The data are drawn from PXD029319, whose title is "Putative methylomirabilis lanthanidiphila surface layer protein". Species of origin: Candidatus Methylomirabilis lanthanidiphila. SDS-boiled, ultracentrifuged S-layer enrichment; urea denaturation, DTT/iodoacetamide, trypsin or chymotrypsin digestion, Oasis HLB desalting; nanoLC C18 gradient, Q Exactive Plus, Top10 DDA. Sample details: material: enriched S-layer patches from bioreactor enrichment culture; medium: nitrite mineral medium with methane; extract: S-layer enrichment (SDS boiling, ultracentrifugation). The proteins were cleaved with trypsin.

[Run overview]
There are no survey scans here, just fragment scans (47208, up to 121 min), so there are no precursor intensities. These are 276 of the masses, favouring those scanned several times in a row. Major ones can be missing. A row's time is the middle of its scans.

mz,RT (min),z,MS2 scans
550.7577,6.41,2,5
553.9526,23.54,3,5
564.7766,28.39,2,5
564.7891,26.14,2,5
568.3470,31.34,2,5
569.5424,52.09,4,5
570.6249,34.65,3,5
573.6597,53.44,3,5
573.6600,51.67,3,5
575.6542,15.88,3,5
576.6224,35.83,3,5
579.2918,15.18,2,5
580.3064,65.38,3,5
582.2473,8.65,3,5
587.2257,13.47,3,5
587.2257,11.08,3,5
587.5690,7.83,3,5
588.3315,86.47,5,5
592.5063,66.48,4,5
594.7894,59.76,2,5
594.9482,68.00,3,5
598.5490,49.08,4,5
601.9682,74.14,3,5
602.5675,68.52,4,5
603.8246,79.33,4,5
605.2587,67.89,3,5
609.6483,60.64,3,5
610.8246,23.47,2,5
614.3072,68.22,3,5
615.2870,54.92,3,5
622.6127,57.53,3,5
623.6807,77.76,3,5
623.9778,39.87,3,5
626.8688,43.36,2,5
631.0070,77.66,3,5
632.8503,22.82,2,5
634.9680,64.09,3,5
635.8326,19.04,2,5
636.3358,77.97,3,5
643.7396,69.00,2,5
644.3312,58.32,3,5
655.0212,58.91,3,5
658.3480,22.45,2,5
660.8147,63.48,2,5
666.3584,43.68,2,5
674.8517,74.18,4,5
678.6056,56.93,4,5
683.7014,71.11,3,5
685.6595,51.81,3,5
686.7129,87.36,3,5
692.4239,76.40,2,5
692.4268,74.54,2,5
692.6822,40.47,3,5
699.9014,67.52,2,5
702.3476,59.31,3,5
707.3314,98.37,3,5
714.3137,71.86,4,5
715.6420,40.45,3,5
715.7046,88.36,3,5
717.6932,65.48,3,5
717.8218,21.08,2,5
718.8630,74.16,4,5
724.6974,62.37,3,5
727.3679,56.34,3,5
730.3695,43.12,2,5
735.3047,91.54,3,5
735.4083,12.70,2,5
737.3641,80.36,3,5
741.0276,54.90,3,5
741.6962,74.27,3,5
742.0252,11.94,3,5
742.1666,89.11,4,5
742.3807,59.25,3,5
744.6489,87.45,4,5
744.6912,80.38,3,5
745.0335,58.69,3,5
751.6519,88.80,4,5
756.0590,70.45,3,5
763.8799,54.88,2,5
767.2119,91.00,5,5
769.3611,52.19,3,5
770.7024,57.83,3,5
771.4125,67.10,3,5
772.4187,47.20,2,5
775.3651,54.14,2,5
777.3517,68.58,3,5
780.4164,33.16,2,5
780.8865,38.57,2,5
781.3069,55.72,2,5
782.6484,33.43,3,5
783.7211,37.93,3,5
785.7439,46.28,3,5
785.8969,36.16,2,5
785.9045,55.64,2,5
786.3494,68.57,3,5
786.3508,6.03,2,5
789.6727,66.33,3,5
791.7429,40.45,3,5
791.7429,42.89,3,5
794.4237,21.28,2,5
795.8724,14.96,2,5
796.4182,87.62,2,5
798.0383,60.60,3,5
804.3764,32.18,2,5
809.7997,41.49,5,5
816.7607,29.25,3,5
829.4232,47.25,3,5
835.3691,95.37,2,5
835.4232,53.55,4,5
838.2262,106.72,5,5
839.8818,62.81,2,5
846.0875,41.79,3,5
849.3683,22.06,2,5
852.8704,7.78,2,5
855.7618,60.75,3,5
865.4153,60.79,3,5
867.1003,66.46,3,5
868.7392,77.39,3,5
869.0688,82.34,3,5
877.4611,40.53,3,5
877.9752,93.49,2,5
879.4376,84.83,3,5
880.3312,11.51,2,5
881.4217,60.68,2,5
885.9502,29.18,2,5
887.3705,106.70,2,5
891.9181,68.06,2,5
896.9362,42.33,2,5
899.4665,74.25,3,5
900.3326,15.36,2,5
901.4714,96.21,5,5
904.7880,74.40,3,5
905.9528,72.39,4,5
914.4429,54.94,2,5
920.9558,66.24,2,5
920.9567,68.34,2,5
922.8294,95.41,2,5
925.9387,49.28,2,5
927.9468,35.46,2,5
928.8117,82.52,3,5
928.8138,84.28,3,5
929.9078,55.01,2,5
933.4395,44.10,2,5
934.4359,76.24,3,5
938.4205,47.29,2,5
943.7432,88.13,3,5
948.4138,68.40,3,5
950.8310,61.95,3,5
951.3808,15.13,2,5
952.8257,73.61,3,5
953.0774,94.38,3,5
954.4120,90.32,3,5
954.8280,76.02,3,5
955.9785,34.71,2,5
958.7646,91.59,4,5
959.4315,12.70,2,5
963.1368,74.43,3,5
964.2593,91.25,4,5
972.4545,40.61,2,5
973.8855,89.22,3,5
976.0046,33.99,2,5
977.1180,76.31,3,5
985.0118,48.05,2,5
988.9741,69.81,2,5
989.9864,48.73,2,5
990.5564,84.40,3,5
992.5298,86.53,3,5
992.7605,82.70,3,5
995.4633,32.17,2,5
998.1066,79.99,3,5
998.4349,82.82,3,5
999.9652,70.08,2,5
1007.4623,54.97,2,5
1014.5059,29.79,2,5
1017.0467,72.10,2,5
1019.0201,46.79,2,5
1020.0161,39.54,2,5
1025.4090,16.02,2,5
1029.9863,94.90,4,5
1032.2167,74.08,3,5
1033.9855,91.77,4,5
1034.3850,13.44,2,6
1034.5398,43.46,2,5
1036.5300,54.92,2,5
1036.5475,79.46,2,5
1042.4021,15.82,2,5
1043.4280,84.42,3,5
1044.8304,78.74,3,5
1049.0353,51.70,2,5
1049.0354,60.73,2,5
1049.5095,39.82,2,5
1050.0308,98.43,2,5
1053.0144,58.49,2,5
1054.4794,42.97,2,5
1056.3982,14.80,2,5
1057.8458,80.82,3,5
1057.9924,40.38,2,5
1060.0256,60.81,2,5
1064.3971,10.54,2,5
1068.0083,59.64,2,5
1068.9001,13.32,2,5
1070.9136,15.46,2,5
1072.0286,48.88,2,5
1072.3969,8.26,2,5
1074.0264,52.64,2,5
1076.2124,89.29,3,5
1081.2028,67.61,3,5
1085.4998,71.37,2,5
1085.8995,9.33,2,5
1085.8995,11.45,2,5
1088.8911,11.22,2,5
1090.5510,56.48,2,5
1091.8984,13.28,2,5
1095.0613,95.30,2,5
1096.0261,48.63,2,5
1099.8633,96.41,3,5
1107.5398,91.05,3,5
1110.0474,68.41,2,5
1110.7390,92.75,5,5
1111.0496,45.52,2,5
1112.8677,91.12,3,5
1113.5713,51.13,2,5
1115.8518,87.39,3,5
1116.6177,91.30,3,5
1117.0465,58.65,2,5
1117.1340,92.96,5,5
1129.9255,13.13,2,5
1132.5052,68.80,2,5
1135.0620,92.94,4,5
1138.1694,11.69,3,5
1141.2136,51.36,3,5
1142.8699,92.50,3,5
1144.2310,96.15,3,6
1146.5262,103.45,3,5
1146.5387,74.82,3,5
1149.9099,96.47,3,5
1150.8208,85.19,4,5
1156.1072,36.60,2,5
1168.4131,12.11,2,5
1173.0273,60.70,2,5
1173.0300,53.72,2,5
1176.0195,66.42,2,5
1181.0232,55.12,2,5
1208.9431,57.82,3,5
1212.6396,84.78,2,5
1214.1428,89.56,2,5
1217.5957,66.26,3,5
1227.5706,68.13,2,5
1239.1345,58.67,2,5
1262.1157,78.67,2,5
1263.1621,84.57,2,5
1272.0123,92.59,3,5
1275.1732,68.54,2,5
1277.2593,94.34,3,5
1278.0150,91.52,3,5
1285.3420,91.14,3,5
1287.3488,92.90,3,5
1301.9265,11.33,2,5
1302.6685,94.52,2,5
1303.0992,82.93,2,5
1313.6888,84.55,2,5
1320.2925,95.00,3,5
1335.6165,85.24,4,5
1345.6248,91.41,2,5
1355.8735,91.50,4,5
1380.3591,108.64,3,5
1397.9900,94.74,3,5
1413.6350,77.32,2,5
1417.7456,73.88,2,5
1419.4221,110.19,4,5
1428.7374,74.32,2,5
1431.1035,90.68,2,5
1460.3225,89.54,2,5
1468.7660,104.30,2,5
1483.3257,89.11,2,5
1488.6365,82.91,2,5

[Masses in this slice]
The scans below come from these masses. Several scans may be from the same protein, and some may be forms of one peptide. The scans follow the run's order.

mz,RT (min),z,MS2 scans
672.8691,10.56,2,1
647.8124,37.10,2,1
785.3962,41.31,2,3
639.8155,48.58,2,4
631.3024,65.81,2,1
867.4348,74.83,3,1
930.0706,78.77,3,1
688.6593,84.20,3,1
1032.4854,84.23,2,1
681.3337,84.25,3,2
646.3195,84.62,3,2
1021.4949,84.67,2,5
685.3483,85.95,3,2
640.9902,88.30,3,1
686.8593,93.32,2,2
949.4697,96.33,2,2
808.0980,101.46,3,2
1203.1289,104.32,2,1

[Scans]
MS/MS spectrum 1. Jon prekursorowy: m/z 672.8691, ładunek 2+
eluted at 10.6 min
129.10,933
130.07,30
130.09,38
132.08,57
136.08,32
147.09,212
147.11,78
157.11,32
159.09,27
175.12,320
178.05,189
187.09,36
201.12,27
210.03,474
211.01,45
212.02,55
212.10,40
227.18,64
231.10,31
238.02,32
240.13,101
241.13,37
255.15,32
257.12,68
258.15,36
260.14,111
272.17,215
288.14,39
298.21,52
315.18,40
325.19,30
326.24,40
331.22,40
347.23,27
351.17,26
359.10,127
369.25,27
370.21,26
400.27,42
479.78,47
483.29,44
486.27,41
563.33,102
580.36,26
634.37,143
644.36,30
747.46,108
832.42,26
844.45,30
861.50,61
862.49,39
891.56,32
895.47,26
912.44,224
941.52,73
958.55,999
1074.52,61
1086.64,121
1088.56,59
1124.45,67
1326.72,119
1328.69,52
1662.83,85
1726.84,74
Fragment assignments: y1 (175.12) | y2 (272.17) | y3 (400.27) | y4 (563.33) | y5 (634.37) | y6 (747.46) | y7 (861.50) | y8 (958.55) | y8++ (479.78) | y9 (1086.64) | y1-H2O (157.11) | y2-NH3 (255.15) | y8-NH3 (941.52) | a2 (231.10) | int. PNL (325.19) | Imm-Y (136.08)
Suggested sequence: EEKPNLAYKPR
P(correct): 99%

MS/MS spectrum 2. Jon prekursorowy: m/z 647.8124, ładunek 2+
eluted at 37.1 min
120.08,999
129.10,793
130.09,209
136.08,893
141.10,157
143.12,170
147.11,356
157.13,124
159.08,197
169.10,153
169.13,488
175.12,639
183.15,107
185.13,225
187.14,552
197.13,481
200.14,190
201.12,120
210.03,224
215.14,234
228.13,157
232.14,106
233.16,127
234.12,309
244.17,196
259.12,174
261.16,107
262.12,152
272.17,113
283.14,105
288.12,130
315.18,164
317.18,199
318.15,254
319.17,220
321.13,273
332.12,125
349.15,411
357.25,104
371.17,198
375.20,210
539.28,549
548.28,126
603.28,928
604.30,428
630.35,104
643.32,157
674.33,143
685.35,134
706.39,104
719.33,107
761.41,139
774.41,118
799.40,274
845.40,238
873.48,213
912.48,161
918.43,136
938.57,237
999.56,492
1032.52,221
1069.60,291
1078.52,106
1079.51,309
Fragment assignments: y1 (147.11) | y5 (603.28) | y7 (799.40) | b3 (349.15) | y1-H2O (129.10) | y1-NH3 (130.09) | y5-CH4SO (539.28) | b3-NH3 (332.12) | b6-H2O (674.33) | Imm-Y (136.08)
Suggested sequence: QGYFPVPPM(ox)DK
P(correct): 90%

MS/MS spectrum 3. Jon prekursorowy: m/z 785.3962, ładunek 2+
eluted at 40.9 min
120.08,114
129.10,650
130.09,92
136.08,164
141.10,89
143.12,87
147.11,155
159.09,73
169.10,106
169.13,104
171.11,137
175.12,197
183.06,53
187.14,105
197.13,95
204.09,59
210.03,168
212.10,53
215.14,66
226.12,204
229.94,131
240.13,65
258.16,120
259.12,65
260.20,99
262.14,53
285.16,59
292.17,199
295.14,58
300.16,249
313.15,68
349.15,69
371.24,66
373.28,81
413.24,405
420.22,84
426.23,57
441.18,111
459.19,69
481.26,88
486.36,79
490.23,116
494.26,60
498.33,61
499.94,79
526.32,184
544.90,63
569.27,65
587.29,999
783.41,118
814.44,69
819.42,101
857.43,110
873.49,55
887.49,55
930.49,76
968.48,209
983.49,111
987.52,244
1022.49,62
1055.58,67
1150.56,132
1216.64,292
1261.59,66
Fragment assignments: y1 (147.11) | y2 (262.14) | y4 (490.23) | y5 (587.29) | y7 (783.41) | y10 (1150.56) | b2 (292.17) | b3 (420.22) | b8 (983.49) | y1-H2O (129.10) | y1-NH3 (130.09) | y5-H2O (569.27) | y11-NH3 (1261.59) | int. QGY (349.15) | int. PPMD (441.18) | Imm-F (120.08) | Imm-Y (136.08)
Suggested sequence: YKQGYFPVPPMDK
P(correct): 99%

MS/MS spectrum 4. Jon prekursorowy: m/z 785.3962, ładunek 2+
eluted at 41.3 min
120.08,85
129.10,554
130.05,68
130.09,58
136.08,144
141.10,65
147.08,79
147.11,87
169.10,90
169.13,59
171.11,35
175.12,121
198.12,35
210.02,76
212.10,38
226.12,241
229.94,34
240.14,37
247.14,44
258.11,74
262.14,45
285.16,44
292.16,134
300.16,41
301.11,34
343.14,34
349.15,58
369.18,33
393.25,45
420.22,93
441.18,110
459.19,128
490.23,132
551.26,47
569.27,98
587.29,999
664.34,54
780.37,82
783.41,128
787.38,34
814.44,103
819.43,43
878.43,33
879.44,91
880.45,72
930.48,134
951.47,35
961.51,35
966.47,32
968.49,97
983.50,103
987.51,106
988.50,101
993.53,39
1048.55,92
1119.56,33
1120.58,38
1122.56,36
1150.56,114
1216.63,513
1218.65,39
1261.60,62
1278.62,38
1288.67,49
Same precursor as scan 3 and at about the same time. The peaks in common include that scan's b3, b8, y1, y2, y4, y5, y7 and y10.
Fragment assignments: y1 (147.11) | y2 (262.14) | y4 (490.23) | y5 (587.29) | y7 (783.41) | y8 (930.48) | y10 (1150.56) | y11 (1278.62) | b2 (292.16) | b3 (420.22) | b6 (787.38) | b8 (983.50) | y1-H2O (129.10) | y1-NH3 (130.09) | y5-H2O (569.27) | y11-NH3 (1261.60) | b8-NH3 (966.47) | int. QGY (349.15) | int. PPMD (441.18) | Imm-F (120.08) | Imm-Y (136.08)
Suggested sequence: YKQGYFPVPPMDK
P(correct): 99%

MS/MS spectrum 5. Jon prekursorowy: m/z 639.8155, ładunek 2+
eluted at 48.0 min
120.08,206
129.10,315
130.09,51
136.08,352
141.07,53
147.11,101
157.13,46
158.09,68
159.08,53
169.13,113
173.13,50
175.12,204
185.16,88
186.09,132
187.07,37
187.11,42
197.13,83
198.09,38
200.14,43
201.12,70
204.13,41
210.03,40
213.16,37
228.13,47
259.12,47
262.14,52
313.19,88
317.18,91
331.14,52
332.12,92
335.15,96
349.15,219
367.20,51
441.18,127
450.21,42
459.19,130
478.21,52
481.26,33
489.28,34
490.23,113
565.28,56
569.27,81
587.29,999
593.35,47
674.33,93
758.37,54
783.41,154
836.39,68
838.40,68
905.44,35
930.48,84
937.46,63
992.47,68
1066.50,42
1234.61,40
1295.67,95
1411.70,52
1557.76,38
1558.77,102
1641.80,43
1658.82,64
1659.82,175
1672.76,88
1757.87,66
Relative to scan 2, this peptide measures about 15.99 Da lighter. The peaks in common include scan 2's b3 and y1. Moved by the same mass: scan 2's y5 to 587.29, y7 to 783.41.
Fragment assignments: y1 (147.11) | y2 (262.14) | y4 (490.23) | y5 (587.29) | y7 (783.41) | y8 (930.48) | b2 (186.09) | b3 (349.15) | y1-H2O (129.10) | y1-NH3 (130.09) | y5-H2O (569.27) | b3-H2O (331.14) | b3-NH3 (332.12) | b4-H2O (478.21) | b6-H2O (674.33) | a2 (158.09) | int. PV-CO (169.13) | int. PV (197.13) | int. PPMD (441.18) | Imm-Y (136.08)
Suggested sequence: QGYFPVPPMDK
P(correct): 99%

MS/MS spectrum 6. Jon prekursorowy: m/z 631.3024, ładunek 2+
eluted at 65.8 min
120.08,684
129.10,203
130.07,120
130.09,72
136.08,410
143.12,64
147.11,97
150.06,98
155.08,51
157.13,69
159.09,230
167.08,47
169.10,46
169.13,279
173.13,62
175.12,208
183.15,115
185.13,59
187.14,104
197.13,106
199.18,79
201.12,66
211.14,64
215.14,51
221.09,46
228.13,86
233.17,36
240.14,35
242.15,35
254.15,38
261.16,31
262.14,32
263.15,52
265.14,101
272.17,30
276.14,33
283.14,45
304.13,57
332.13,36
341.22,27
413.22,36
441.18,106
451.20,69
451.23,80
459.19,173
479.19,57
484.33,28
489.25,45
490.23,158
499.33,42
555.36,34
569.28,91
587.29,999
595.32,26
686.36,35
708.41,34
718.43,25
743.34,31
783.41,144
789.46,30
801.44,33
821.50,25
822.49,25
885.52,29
Compared with scan 5, this peptide measures about 17.03 Da lighter. The peaks in common include scan 5's y1, y2, y4, y5 and y7. Moved by the same mass: that scan's b3 to 332.13.
Fragment assignments: y1 (147.11) | y2 (262.14) | y4 (490.23) | y5 (587.29) | y6 (686.36) | y7 (783.41) | b3 (332.13) | b4 (479.19) | y1-H2O (129.10) | y1-NH3 (130.09) | y5-H2O (569.28) | a3 (304.13) | a4 (451.20) | int. PPMD (441.18) | Imm-Y (136.08)
Suggested sequence: (pyro)-QGYFPVPPMDK
P(correct): 99%

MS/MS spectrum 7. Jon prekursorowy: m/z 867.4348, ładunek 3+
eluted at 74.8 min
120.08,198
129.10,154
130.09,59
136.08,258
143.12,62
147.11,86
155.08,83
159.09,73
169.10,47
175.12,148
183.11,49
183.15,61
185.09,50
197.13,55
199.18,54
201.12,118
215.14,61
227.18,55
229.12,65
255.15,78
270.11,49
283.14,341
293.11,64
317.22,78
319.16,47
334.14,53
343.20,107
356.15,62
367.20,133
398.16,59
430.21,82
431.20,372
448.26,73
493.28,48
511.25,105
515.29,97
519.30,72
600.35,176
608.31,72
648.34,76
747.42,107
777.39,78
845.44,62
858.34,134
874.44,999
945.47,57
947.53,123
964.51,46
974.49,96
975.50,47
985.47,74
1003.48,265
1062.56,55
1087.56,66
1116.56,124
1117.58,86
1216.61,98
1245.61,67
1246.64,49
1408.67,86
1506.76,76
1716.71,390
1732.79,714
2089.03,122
Fragment assignments: y1 (147.11) | y3 (317.22) | y4 (448.26) | y5 (519.30) | y6 (648.34) | y7 (777.39) | y8 (874.44) | y9 (1003.48) | y10 (1116.56) | y11 (1245.61) | y12 (1408.67) | b2 (229.12) | b5 (511.25) | b6 (608.31) | b9 (964.51) | y1-H2O (129.10) | y1-NH3 (130.09) | y9-H2O (985.47) | a2 (201.12) | int. DPG (270.11) | int. PGQ (283.14) | int. EPE (356.15) | int. DPGQ (398.16) | int. PGQPI (493.28) | Imm-Y (136.08)
Suggested sequence: IDPGQPIDKDLYELEPEEAMGIK
P(correct): 99%

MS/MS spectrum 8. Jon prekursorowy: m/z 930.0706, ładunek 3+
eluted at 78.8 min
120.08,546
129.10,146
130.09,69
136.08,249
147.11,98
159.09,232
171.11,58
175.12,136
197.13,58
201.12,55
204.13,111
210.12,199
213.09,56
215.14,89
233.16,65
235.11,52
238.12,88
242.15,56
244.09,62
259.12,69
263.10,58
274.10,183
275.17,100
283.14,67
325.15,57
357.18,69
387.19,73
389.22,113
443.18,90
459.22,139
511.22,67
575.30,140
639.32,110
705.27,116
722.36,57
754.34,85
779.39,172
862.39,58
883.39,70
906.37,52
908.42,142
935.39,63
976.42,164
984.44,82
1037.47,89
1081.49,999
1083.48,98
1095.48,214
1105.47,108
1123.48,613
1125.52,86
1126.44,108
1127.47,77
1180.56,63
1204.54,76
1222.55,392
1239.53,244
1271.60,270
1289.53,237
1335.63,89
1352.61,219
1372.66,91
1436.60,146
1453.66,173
Fragment assignments: y1 (147.11) | y2 (204.13) | y3 (275.17) | y4 (389.22) | y5 (575.30) | y6 (722.36) | y7 (779.39) | y8 (908.42) | y9 (1037.47) | y11 (1239.53) | y12 (1352.61) | b2 (263.10) | b7 (906.37) | b10 (1289.53) | b11 (1436.60) | y1-H2O (129.10) | y1-NH3 (130.09) | a2 (235.11) | Imm-Y (136.08) | Imm-W (159.09)
Suggested sequence: FDQSYQHGYYFIDSEEGFWNAGK
P(correct): 99%

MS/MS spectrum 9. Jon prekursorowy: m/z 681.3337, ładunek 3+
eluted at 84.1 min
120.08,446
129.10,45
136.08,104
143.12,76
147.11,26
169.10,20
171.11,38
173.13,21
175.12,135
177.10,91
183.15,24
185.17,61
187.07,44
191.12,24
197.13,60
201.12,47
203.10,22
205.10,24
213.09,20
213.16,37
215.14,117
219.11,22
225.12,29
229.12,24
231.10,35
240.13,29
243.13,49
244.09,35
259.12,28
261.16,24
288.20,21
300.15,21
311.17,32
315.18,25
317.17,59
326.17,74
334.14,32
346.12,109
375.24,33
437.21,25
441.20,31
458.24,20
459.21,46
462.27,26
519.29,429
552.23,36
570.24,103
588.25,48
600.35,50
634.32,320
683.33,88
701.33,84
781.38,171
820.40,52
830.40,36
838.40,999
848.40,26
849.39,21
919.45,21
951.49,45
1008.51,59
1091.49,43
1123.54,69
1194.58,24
Fragment assignments: y1 (175.12) | y2 (288.20) | y3 (375.24) | y4 (462.27) | y5 (519.29) | y6 (634.32) | y7 (781.38) | y8 (838.40) | y9 (951.49) | y10 (1008.51) | y11 (1123.54) | y12 (1194.58) | b2 (243.13) | b5 (588.25) | b6 (701.33) | b7 (848.40) | b8 (919.45) | b10 (1091.49) | y8-H2O (820.40) | b2-H2O (225.12) | b3-H2O (326.17) | b5-H2O (570.24) | b6-H2O (683.33) | b7-H2O (830.40) | a2 (215.14) | int. GI-CO (143.12) | int. GI (171.11) | int. SI-CO (173.13) | int. GF-CO (177.10) | int. AD (187.07) | int. FA-CO (191.12) | int. SI (201.12) | int. TE-CO (203.10) | int. GF (205.10) | int. TE-H2O (213.09) | int. FA (219.11) | int. DL (229.12) | int. TE (231.10) | int. ADG (244.09) | int. LF (261.16) | int. FAD (334.14) | int. TED (346.12) | int. LTED (459.21)
Suggested sequence: ELTEDLFADGIGFDGSSIR
P(correct): 98%

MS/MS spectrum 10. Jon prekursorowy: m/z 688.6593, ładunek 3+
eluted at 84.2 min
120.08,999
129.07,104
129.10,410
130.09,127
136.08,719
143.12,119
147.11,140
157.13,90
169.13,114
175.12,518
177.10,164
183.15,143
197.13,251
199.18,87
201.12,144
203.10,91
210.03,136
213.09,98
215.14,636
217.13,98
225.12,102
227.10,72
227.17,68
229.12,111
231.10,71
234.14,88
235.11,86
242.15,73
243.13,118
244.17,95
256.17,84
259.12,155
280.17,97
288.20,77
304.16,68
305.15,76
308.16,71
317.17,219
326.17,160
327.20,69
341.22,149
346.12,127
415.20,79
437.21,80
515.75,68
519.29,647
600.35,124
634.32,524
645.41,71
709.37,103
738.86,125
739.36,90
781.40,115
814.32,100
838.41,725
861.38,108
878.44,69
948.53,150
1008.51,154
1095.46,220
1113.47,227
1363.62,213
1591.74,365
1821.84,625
Relative to scan 9, the neutral mass is about 21.98 Da heavier. Shared peaks include scan 9's b2, y1, y2, y5, y6, y8 and y10. Shifted by that mass: scan 9's b10 to 1113.47.
Fragment assignments: y1 (175.12) | y2 (288.20) | y5 (519.29) | y6 (634.32) | y8 (838.41) | y10 (1008.51) | y13 (1363.62) | y14++ (738.86) | y15 (1591.74) | y17 (1821.84) | b2 (243.13) | b10 (1113.47) | b2-H2O (225.12) | b3-H2O (326.17) | b10-H2O (1095.46) | a2 (215.14) | int. SI (201.12) | int. TE-CO (203.10) | int. TE-H2O (213.09) | int. DL (229.12) | int. TE (231.10) | int. TED (346.12)
Suggested sequence: ELTEDLFADGIGFDGSSIR with a sodium ion in place of a proton (+21.982 Da) (unlocalised)
P(correct): 90%

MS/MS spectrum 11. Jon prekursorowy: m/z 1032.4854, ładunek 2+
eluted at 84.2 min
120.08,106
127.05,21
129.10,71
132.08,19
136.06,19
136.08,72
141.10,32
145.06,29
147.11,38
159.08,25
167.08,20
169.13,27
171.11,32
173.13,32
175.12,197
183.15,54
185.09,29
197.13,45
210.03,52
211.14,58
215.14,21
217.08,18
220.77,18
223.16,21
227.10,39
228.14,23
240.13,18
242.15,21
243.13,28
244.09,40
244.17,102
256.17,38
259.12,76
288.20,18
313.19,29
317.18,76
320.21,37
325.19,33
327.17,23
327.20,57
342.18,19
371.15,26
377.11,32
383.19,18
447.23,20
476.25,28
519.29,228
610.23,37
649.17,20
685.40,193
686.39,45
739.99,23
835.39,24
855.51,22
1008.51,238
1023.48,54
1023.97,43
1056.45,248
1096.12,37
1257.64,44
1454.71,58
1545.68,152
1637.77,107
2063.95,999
Fragment assignments: y1 (175.12) | y2 (288.20) | y5 (519.29) | y9++ (476.25) | y10 (1008.51) | y14 (1454.71) | b2 (243.13) | b5 (610.23) | b9 (1056.45) | b14 (1545.68) | a2 (215.14) | precursor-H2O++ (1023.48) | precursor-NH3++ (1023.97) | precursor (2063.95) | int. GIG (228.14) | int. ADG (244.09) | Imm-F (120.08)
Suggested sequence: ELTEDLFADGIGFDGSSIR plus a sodium ion in place of a proton (+21.982 Da), site not determined
P(correct): 40%
Other contenders: other [60%]

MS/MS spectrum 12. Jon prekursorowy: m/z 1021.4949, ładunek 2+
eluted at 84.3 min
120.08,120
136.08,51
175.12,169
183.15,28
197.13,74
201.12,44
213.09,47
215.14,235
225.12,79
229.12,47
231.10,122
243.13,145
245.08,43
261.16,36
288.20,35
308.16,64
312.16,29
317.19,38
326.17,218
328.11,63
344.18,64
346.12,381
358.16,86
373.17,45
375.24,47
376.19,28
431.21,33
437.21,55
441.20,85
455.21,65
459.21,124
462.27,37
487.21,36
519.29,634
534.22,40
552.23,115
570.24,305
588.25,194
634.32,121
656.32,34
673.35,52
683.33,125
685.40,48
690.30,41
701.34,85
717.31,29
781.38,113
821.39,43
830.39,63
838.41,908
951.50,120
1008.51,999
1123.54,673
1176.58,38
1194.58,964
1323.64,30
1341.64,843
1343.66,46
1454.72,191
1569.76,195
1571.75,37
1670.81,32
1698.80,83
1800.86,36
The same neutral mass as scan 9, at another charge and at about the same time. Recurring here: scan 9's y5, y6, y7, y8, y9, y10, y11 and y12.
Fragment assignments: y1 (175.12) | y2 (288.20) | y3 (375.24) | y4 (462.27) | y5 (519.29) | y6 (634.32) | y7 (781.38) | y8 (838.41) | y9 (951.50) | y10 (1008.51) | y11 (1123.54) | y12 (1194.58) | y13 (1341.64) | y14 (1454.72) | y15 (1569.76) | y16 (1698.80) | b2 (243.13) | b3 (344.18) | b5 (588.25) | b6 (701.34) | y12-H2O (1176.58) | y13-H2O (1323.64) | b2-H2O (225.12) | b3-H2O (326.17) | b4-H2O (455.21) | b5-H2O (570.24) | b6-H2O (683.33) | b7-H2O (830.39) | a2 (215.14) | a6 (673.35) | int. SI (201.12) | int. TE-H2O (213.09) | int. DL (229.12) | int. TE (231.10) | int. ED (245.08) | int. LF (261.16) | int. TED-H2O (328.11) | int. TED (346.12) | int. EDL (358.16) | int. DLF (376.19) | int. LTED (459.21) | Imm-F (120.08)
Suggested sequence: ELTEDLFADGIGFDGSSIR
P(correct): 99%

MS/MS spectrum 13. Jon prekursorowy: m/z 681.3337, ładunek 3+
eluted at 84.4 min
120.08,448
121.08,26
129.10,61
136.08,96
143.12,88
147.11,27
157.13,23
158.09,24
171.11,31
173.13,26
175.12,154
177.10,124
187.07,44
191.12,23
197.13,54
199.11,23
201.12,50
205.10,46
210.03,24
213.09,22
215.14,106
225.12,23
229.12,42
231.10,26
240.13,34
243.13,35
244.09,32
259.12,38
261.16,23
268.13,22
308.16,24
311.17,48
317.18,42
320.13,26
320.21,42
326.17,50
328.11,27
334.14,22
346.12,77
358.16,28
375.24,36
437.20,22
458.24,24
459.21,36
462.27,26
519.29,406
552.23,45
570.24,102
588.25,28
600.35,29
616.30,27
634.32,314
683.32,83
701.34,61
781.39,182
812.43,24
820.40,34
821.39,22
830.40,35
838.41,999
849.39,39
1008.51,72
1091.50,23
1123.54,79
The same precursor as scan 9 and at about the same time. The peaks in common include that scan's y3, y4, y5, y6, y7, y8, y10 and y11.
Fragment assignments: y1 (175.12) | y3 (375.24) | y4 (462.27) | y5 (519.29) | y6 (634.32) | y7 (781.39) | y8 (838.41) | y10 (1008.51) | y11 (1123.54) | b2 (243.13) | b5 (588.25) | b6 (701.34) | b10 (1091.50) | y1-NH3 (158.09) | y6-H2O (616.30) | y8-H2O (820.40) | y8-NH3 (821.39) | b2-H2O (225.12) | b3-H2O (326.17) | b5-H2O (570.24) | b6-H2O (683.32) | b7-H2O (830.40) | a2 (215.14) | int. GI-CO (143.12) | int. GI (171.11) | int. SI-CO (173.13) | int. GF-CO (177.10) | int. AD (187.07) | int. SI (201.12) | int. GF (205.10) | int. TE-H2O (213.09) | int. DL (229.12) | int. TE (231.10) | int. ADG (244.09) | int. LF (261.16) | int. GFD (320.13) | int. TED-H2O (328.11) | int. FAD (334.14) | int. TED (346.12) | int. EDL (358.16) | int. LTED (459.21)
Suggested sequence: ELTEDLFADGIGFDGSSIR
P(correct): 99%

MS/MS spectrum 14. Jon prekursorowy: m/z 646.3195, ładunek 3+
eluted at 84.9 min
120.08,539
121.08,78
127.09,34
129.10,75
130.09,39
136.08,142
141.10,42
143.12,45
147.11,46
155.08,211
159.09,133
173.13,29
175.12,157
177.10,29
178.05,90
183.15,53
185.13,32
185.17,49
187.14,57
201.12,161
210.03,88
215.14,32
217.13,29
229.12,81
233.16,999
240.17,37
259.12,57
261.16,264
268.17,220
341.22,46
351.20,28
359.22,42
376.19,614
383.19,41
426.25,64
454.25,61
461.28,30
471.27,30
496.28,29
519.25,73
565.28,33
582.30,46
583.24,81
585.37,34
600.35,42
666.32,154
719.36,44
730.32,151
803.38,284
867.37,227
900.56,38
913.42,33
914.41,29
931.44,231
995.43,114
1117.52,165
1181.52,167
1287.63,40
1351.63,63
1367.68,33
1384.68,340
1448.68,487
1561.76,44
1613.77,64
Fragment assignments: y1 (175.12) | y5 (583.24) | y6 (730.32) | y7 (867.37) | y8 (995.43) | y9 (1181.52) | y11 (1351.63) | y12 (1448.68) | y13 (1561.76) | b2 (261.16) | b3 (376.19) | y5-CH4SO (519.25) | y6-CH4SO (666.32) | y7-CH4SO (803.38) | y8-CH4SO (931.44) | y9-CH4SO (1117.52) | y11-CH4SO (1287.63) | y12-CH4SO (1384.68) | a2 (233.16) | int. PG-CO (127.09) | int. PG (155.08) | int. ID-CO (201.12) | int. ID (229.12) | int. LPG (268.17) | int. DLPG (383.19) | int. PGLW (454.25) | int. PGLWQ (582.30) | int. PGLWQH (719.36) | Imm-W (159.09)
Suggested sequence: FIDLPGLWQHFSM(ox)SSR
P(correct): 99%

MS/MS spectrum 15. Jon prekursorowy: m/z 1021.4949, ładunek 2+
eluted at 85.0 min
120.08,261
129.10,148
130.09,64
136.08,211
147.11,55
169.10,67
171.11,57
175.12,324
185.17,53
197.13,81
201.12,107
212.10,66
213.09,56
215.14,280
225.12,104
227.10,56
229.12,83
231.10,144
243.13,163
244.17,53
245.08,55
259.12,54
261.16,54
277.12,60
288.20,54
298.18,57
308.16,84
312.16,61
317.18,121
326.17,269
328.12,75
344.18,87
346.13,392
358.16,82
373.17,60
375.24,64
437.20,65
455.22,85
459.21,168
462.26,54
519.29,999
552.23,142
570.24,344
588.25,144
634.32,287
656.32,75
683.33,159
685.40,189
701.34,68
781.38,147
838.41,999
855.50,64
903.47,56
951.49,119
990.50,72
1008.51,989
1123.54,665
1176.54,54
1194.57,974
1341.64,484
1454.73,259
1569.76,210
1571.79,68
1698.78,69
Same precursor as scan 12. Recurring here: that scan's y9, y10, y11, y12, y13, y14, y15 and y16.
Fragment assignments: y1 (175.12) | y2 (288.20) | y3 (375.24) | y4 (462.26) | y5 (519.29) | y6 (634.32) | y7 (781.38) | y8 (838.41) | y9 (951.49) | y10 (1008.51) | y11 (1123.54) | y12 (1194.57) | y13 (1341.64) | y14 (1454.73) | y15 (1569.76) | y16 (1698.78) | b2 (243.13) | b3 (344.18) | b5 (588.25) | b6 (701.34) | y10-H2O (990.50) | b2-H2O (225.12) | b3-H2O (326.17) | b4-H2O (455.22) | b5-H2O (570.24) | b6-H2O (683.33) | a2 (215.14) | int. GI (171.11) | int. SI (201.12) | int. TE-H2O (213.09) | int. DL (229.12) | int. TE (231.10) | int. ED (245.08) | int. LF (261.16) | int. TED-H2O (328.12) | int. TED (346.13) | int. EDL (358.16) | int. LTED (459.21) | Imm-F (120.08)
Suggested sequence: ELTEDLFADGIGFDGSSIR
P(correct): 99%

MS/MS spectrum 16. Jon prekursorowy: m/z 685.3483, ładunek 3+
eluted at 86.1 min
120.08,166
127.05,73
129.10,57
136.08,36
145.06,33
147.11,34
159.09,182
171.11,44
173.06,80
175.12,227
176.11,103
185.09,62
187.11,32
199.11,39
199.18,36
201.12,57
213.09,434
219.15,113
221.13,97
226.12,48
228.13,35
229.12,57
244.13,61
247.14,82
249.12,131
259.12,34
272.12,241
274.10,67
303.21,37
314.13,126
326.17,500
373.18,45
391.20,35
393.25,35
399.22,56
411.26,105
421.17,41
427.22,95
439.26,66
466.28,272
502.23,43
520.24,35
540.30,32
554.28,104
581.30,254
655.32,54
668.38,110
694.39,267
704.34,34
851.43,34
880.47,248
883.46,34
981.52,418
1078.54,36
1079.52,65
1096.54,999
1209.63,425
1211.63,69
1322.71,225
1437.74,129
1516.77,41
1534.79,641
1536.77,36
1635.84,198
Fragment assignments: y1 (175.12) | y2 (303.21) | y3 (466.28) | y4 (581.30) | y5 (694.39) | y6 (880.47) | y7 (981.52) | y8 (1096.54) | y9 (1209.63) | y10 (1322.71) | y11 (1437.74) | y12 (1534.79) | y13 (1635.84) | b2 (173.06) | b3 (272.12) | b5 (520.24) | y8-H2O (1078.54) | y8-NH3 (1079.52) | y12-H2O (1516.77) | b5-H2O (502.23) | a2 (145.06) | a3 (244.13) | int. TP-CO (171.11) | int. PD-CO (185.09) | int. TP (199.11) | int. DL-CO (201.12) | int. PD (213.09) | int. VF-CO (219.15) | int. FT-CO (221.13) | int. DL (229.12) | int. VF (247.14) | int. FT (249.12) | int. TPD (314.13) | int. PDL (326.17) | int. TPDL (427.22) | int. PDLI (439.26) | int. PDLID (554.28) | Imm-Y (136.08) | Imm-W (159.09)
Suggested sequence: GDVFTPDLIDTWIDYKR
P(correct): 99%

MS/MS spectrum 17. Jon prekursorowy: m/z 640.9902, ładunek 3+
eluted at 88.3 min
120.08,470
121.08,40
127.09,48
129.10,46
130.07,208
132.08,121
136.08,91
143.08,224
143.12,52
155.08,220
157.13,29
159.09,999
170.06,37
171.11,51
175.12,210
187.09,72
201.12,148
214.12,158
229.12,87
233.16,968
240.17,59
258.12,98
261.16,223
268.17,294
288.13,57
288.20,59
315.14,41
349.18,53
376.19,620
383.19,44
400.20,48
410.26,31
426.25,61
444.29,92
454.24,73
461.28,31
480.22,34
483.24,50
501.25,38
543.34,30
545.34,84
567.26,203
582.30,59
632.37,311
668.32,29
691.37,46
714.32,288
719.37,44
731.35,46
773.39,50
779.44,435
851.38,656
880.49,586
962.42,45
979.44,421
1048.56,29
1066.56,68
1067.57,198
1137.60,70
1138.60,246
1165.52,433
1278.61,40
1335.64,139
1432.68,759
Compared with scan 14, the neutral mass is about 15.99 Da lighter. Recurring here: scan 14's b2, b3 and y1. Moved by the same mass: that scan's y5 to 567.26, y6 to 714.32, y7 to 851.38, y8 to 979.44, y9 to 1165.52.
Fragment assignments: y1 (175.12) | y3 (349.18) | y4 (480.22) | y5 (567.26) | y6 (714.32) | y7 (851.38) | y8 (979.44) | y9 (1165.52) | y10 (1278.61) | y11 (1335.64) | y11++ (668.32) | y12 (1432.68) | y13++ (773.39) | b2 (261.16) | b3 (376.19) | y8-NH3 (962.42) | a2 (233.16) | int. PG-CO (127.09) | int. GL-CO (143.12) | int. PG (155.08) | int. GL (171.11) | int. ID-CO (201.12) | int. ID (229.12) | int. LPG (268.17) | int. WQ (315.14) | int. DLPG (383.19) | int. PGLW (454.24) | int. PGLWQ (582.30) | int. PGLWQH (719.37) | Imm-W (159.09)
Suggested sequence: FIDLPGLWQHFSMSSR
P(correct): 99%

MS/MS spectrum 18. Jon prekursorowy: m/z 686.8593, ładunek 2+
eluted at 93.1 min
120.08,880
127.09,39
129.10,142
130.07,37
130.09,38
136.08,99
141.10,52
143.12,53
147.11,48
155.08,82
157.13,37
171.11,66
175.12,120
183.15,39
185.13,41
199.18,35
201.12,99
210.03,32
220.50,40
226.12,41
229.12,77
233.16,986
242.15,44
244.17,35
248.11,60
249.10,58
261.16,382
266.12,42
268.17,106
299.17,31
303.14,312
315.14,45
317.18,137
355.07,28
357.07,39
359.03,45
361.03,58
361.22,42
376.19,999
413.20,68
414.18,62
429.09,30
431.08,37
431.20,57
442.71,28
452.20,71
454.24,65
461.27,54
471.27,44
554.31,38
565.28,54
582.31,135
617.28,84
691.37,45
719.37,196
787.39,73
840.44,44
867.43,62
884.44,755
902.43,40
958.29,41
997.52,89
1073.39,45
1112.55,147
Relative to scan 17, the neutral mass is about 548.24 Da lighter. Recurring here: that scan's b2 and b3. Shifted by that mass: scan 17's y7 to 303.14 (y2 here), y8 to 431.20 (y3 here), y9 to 617.28 (y4 here), y11 to 787.39 (y6 here), y12 to 884.44 (y7 here).
Fragment assignments: y2 (303.14) | y3 (431.20) | y4 (617.28) | y6 (787.39) | y7 (884.44) | y8 (997.52) | y9 (1112.55) | b2 (261.16) | b3 (376.19) | y3-H2O (413.20) | y3-NH3 (414.18) | a2 (233.16) | int. PG-CO (127.09) | int. GL-CO (143.12) | int. PG (155.08) | int. GL (171.11) | int. ID-CO (201.12) | int. ID (229.12) | int. QH (266.12) | int. LPG (268.17) | int. WQ (315.14) | int. WQH (452.20) | int. PGLW (454.24) | int. PGLWQ (582.31) | int. PGLWQH (719.37)
Suggested sequence: FIDLPGLWQHF
P(correct): 99%

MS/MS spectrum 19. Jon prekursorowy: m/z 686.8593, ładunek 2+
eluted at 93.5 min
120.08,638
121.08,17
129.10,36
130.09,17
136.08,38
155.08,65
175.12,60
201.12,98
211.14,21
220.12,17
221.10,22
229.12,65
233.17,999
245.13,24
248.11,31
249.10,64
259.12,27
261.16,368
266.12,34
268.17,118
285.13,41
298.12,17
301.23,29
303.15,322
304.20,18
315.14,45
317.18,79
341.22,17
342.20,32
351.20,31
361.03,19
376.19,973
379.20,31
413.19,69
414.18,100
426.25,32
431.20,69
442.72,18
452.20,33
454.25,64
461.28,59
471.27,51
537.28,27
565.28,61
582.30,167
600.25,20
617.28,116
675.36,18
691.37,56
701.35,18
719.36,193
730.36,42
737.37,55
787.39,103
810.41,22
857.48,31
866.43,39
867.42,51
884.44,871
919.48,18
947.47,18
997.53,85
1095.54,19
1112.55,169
Same precursor as scan 18 and at about the same time. The peaks in common include scan 18's b3, y2, y3, y4, y6, y7, y8 and y9.
Fragment assignments: y2 (303.15) | y3 (431.20) | y4 (617.28) | y5 (730.36) | y6 (787.39) | y7 (884.44) | y7++ (442.72) | y8 (997.53) | y9 (1112.55) | b2 (261.16) | b3 (376.19) | y2-H2O (285.13) | y3-H2O (413.19) | y3-NH3 (414.18) | y4-NH3 (600.25) | y7-NH3 (867.42) | a2 (233.17) | int. PG (155.08) | int. ID-CO (201.12) | int. LP (211.14) | int. ID (229.12) | int. QH (266.12) | int. LPG (268.17) | int. WQ (315.14) | int. IDL (342.20) | int. WQH (452.20) | int. PGLW (454.25) | int. PGLWQ (582.30) | int. PGLWQH (719.36)
Suggested sequence: FIDLPGLWQHF
P(correct): 99%

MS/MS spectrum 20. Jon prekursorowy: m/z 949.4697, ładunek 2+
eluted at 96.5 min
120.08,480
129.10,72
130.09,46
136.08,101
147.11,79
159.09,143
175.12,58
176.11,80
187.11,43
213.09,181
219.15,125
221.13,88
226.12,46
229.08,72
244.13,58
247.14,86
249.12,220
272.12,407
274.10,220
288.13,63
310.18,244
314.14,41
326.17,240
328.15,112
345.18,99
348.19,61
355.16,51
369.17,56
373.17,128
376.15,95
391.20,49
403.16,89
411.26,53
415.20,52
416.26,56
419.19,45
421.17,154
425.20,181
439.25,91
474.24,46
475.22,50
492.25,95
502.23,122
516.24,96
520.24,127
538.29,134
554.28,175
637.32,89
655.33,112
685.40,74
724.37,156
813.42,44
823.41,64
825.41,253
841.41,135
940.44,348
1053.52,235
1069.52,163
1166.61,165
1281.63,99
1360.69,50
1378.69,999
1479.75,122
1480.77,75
Compared with scan 16, this peptide measures about 156.10 Da lighter. The peaks in common include scan 16's b3 and b5. Shifted by that mass: scan 16's y2 to 147.11 (y1 here), y3 to 310.18 (y2 here), y4 to 425.20 (y3 here), y5 to 538.29 (y4 here), y6 to 724.37 (y5 here).
Fragment assignments: y1 (147.11) | y2 (310.18) | y3 (425.20) | y4 (538.29) | y5 (724.37) | y6 (825.41) | y7 (940.44) | y8 (1053.52) | y9 (1166.61) | y10 (1281.63) | y11 (1378.69) | y12 (1479.75) | b3 (272.12) | b4 (419.19) | b5 (520.24) | y1-H2O (129.10) | y1-NH3 (130.09) | y11-H2O (1360.69) | b5-H2O (502.23) | a3 (244.13) | a4 (391.20) | a5 (492.25) | int. PD (213.09) | int. VF-CO (219.15) | int. FT-CO (221.13) | int. VF (247.14) | int. FT (249.12) | int. TW (288.13) | int. TPD (314.14) | int. PDL (326.17) | int. VFT (348.19) | int. DTW (403.16) | int. WID (415.20) | int. PDLI (439.25) | int. IDTW (516.24) | int. PDLID (554.28) | int. PDLIDT (655.33) | Imm-Y (136.08) | Imm-W (159.09)
Suggested sequence: GDVFTPDLIDTWIDYK
P(correct): 99%

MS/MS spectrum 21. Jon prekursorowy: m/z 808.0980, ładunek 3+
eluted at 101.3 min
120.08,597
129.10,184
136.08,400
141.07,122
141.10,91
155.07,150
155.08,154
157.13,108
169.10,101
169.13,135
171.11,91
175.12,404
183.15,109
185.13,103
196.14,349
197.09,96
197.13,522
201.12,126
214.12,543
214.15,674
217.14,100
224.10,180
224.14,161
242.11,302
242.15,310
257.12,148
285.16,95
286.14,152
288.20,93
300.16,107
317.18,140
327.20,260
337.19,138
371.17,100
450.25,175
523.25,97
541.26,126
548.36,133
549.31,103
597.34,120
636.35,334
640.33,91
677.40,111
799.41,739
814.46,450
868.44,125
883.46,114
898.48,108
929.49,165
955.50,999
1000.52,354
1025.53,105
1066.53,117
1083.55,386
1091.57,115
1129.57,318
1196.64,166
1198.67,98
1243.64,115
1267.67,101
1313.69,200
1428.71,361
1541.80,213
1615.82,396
Fragment assignments: y1 (175.12) | y2 (288.20) | y4 (548.36) | y5 (677.40) | y6 (814.46) | y7 (929.49) | y8 (1000.52) | y9 (1129.57) | y11 (1313.69) | y12 (1428.71) | y13 (1541.80) | b2 (242.15) | b2-H2O (224.14) | b11-H2O (1091.57) | a2 (214.15) | int. PGS-H2O (224.10) | int. PGS (242.11) | int. GEV (286.14) | int. LGE (300.16) | int. PGSLGE (541.26)
Suggested sequence: QLPGSLGEVLDALEADHEFLLR
P(correct): 99%

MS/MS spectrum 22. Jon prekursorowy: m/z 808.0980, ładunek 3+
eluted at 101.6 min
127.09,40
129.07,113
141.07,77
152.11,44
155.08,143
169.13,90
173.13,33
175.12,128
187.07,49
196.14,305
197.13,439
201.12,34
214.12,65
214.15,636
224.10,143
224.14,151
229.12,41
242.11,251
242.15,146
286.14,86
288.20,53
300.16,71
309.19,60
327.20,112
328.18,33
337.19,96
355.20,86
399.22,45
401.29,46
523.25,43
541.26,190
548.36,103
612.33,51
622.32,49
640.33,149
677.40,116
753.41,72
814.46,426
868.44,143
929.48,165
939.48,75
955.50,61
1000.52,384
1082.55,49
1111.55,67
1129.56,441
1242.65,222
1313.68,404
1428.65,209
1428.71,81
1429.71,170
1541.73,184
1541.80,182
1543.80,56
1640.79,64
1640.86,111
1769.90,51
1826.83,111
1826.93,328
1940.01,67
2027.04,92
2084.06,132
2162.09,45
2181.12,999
Same precursor as scan 21 and at about the same time. Recurring here: that scan's y5, y6, y7, y8, y9, y11, y12 and y13.
Fragment assignments: y1 (175.12) | y2 (288.20) | y3 (401.29) | y4 (548.36) | y5 (677.40) | y6 (814.46) | y7 (929.48) | y8 (1000.52) | y9 (1129.56) | y10 (1242.65) | y11 (1313.68) | y12 (1428.71) | y13 (1541.80) | y14 (1640.86) | y15 (1769.90) | y16 (1826.93) | y17 (1940.01) | y18 (2027.04) | y19 (2084.06) | y20 (2181.12) | b2 (242.15) | y9-H2O (1111.55) | y20-NH3++ (1082.55) | b2-H2O (224.14) | a2 (214.15) | int. PG-CO (127.09) | int. PG (155.08) | int. SL-CO (173.13) | int. GE (187.07) | int. SL (201.12) | int. PGS-H2O (224.10) | int. EV (229.12) | int. PGS (242.11) | int. GEV (286.14) | int. LGE (300.16) | int. LPGS (355.20) | int. LGEV (399.22) | int. PGSLGE (541.26)
Suggested sequence: QLPGSLGEVLDALEADHEFLLR
P(correct): 99%

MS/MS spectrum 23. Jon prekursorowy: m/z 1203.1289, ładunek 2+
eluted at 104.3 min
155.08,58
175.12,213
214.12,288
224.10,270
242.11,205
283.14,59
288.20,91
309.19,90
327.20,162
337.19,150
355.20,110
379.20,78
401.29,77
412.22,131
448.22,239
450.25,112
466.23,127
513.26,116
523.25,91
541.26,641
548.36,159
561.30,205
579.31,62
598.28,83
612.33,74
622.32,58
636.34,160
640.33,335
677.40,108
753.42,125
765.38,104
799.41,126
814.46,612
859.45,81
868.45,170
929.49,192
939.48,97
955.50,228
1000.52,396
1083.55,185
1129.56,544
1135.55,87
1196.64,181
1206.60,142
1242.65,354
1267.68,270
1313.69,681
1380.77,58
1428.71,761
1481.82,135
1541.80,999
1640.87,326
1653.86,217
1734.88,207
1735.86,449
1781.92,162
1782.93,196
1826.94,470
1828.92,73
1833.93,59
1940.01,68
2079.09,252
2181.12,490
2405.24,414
Compared with scan 21, the neutral mass is about 17.03 Da lighter. The peaks in common include scan 21's y5, y6, y7, y8, y9, y11, y12 and y13.
Fragment assignments: y1 (175.12) | y2 (288.20) | y3 (401.29) | y4 (548.36) | y5 (677.40) | y6 (814.46) | y7 (929.49) | y8 (1000.52) | y9 (1129.56) | y10 (1242.65) | y11 (1313.69) | y12 (1428.71) | y13 (1541.80) | y14 (1640.87) | y16 (1826.94) | y17 (1940.01) | y20 (2181.12) | b4 (379.20) | b5 (466.23) | b6 (579.31) | b7 (636.34) | b8 (765.38) | b5-H2O (448.22) | b6-H2O (561.30) | precursor (2405.24) | int. PG (155.08) | int. PGS-H2O (224.10) | int. PGS (242.11) | int. LPGS (355.20) | int. PGSLG (412.22) | int. PGSLGE (541.26)
Suggested sequence: (pyro)-QLPGSLGEVLDALEADHEFLLR
P(correct): 99%

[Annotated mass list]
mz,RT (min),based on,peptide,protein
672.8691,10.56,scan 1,EEKPNLAYKPR,glnA
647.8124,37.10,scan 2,QGYFPVPPM(ox)DK,glnA
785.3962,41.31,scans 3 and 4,YKQGYFPVPPMDK,glnA
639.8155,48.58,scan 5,QGYFPVPPMDK,glnA
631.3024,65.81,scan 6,(pyro)-QGYFPVPPMDK,glnA
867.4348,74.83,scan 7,IDPGQPIDKDLYELEPEEAMGIK,glnA
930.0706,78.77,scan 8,FDQSYQHGYYFIDSEEGFWNAGK,glnA
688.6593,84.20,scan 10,"ELTEDLFADGIGFDGSSIR plus a sodium ion in place of a proton (+21.982 Da), site not determined",glnA
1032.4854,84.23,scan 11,"ELTEDLFADGIGFDGSSIR plus a sodium ion in place of a proton (+21.982 Da), site not determined (only a guess)","glnA, if the peptide is right"
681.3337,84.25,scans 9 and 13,ELTEDLFADGIGFDGSSIR,glnA
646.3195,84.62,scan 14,FIDLPGLWQHFSM(ox)SSR,glnA
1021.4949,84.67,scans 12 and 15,ELTEDLFADGIGFDGSSIR,glnA
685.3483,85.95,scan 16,GDVFTPDLIDTWIDYKR,glnA
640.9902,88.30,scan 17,FIDLPGLWQHFSMSSR,glnA
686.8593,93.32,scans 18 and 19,FIDLPGLWQHF,glnA
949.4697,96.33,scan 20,GDVFTPDLIDTWIDYK,glnA
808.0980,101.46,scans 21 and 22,QLPGSLGEVLDALEADHEFLLR,glnA
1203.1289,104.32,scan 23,(pyro)-QLPGSLGEVLDALEADHEFLLR,glnA

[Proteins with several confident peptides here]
- Scans 1, 2, 3, 4, 5, 6, 7, 8, 9, 10, 12, 13, 14, 15, 16, 17, 18, 19, 20, 21, 22 and 23: 11 peptides of Glutamine synthetase (glnA, A0A564ZKI3). These scans cover residues 22-56, 141-187 and 388-449 of its 471 residues. Scan 11 may belong here too.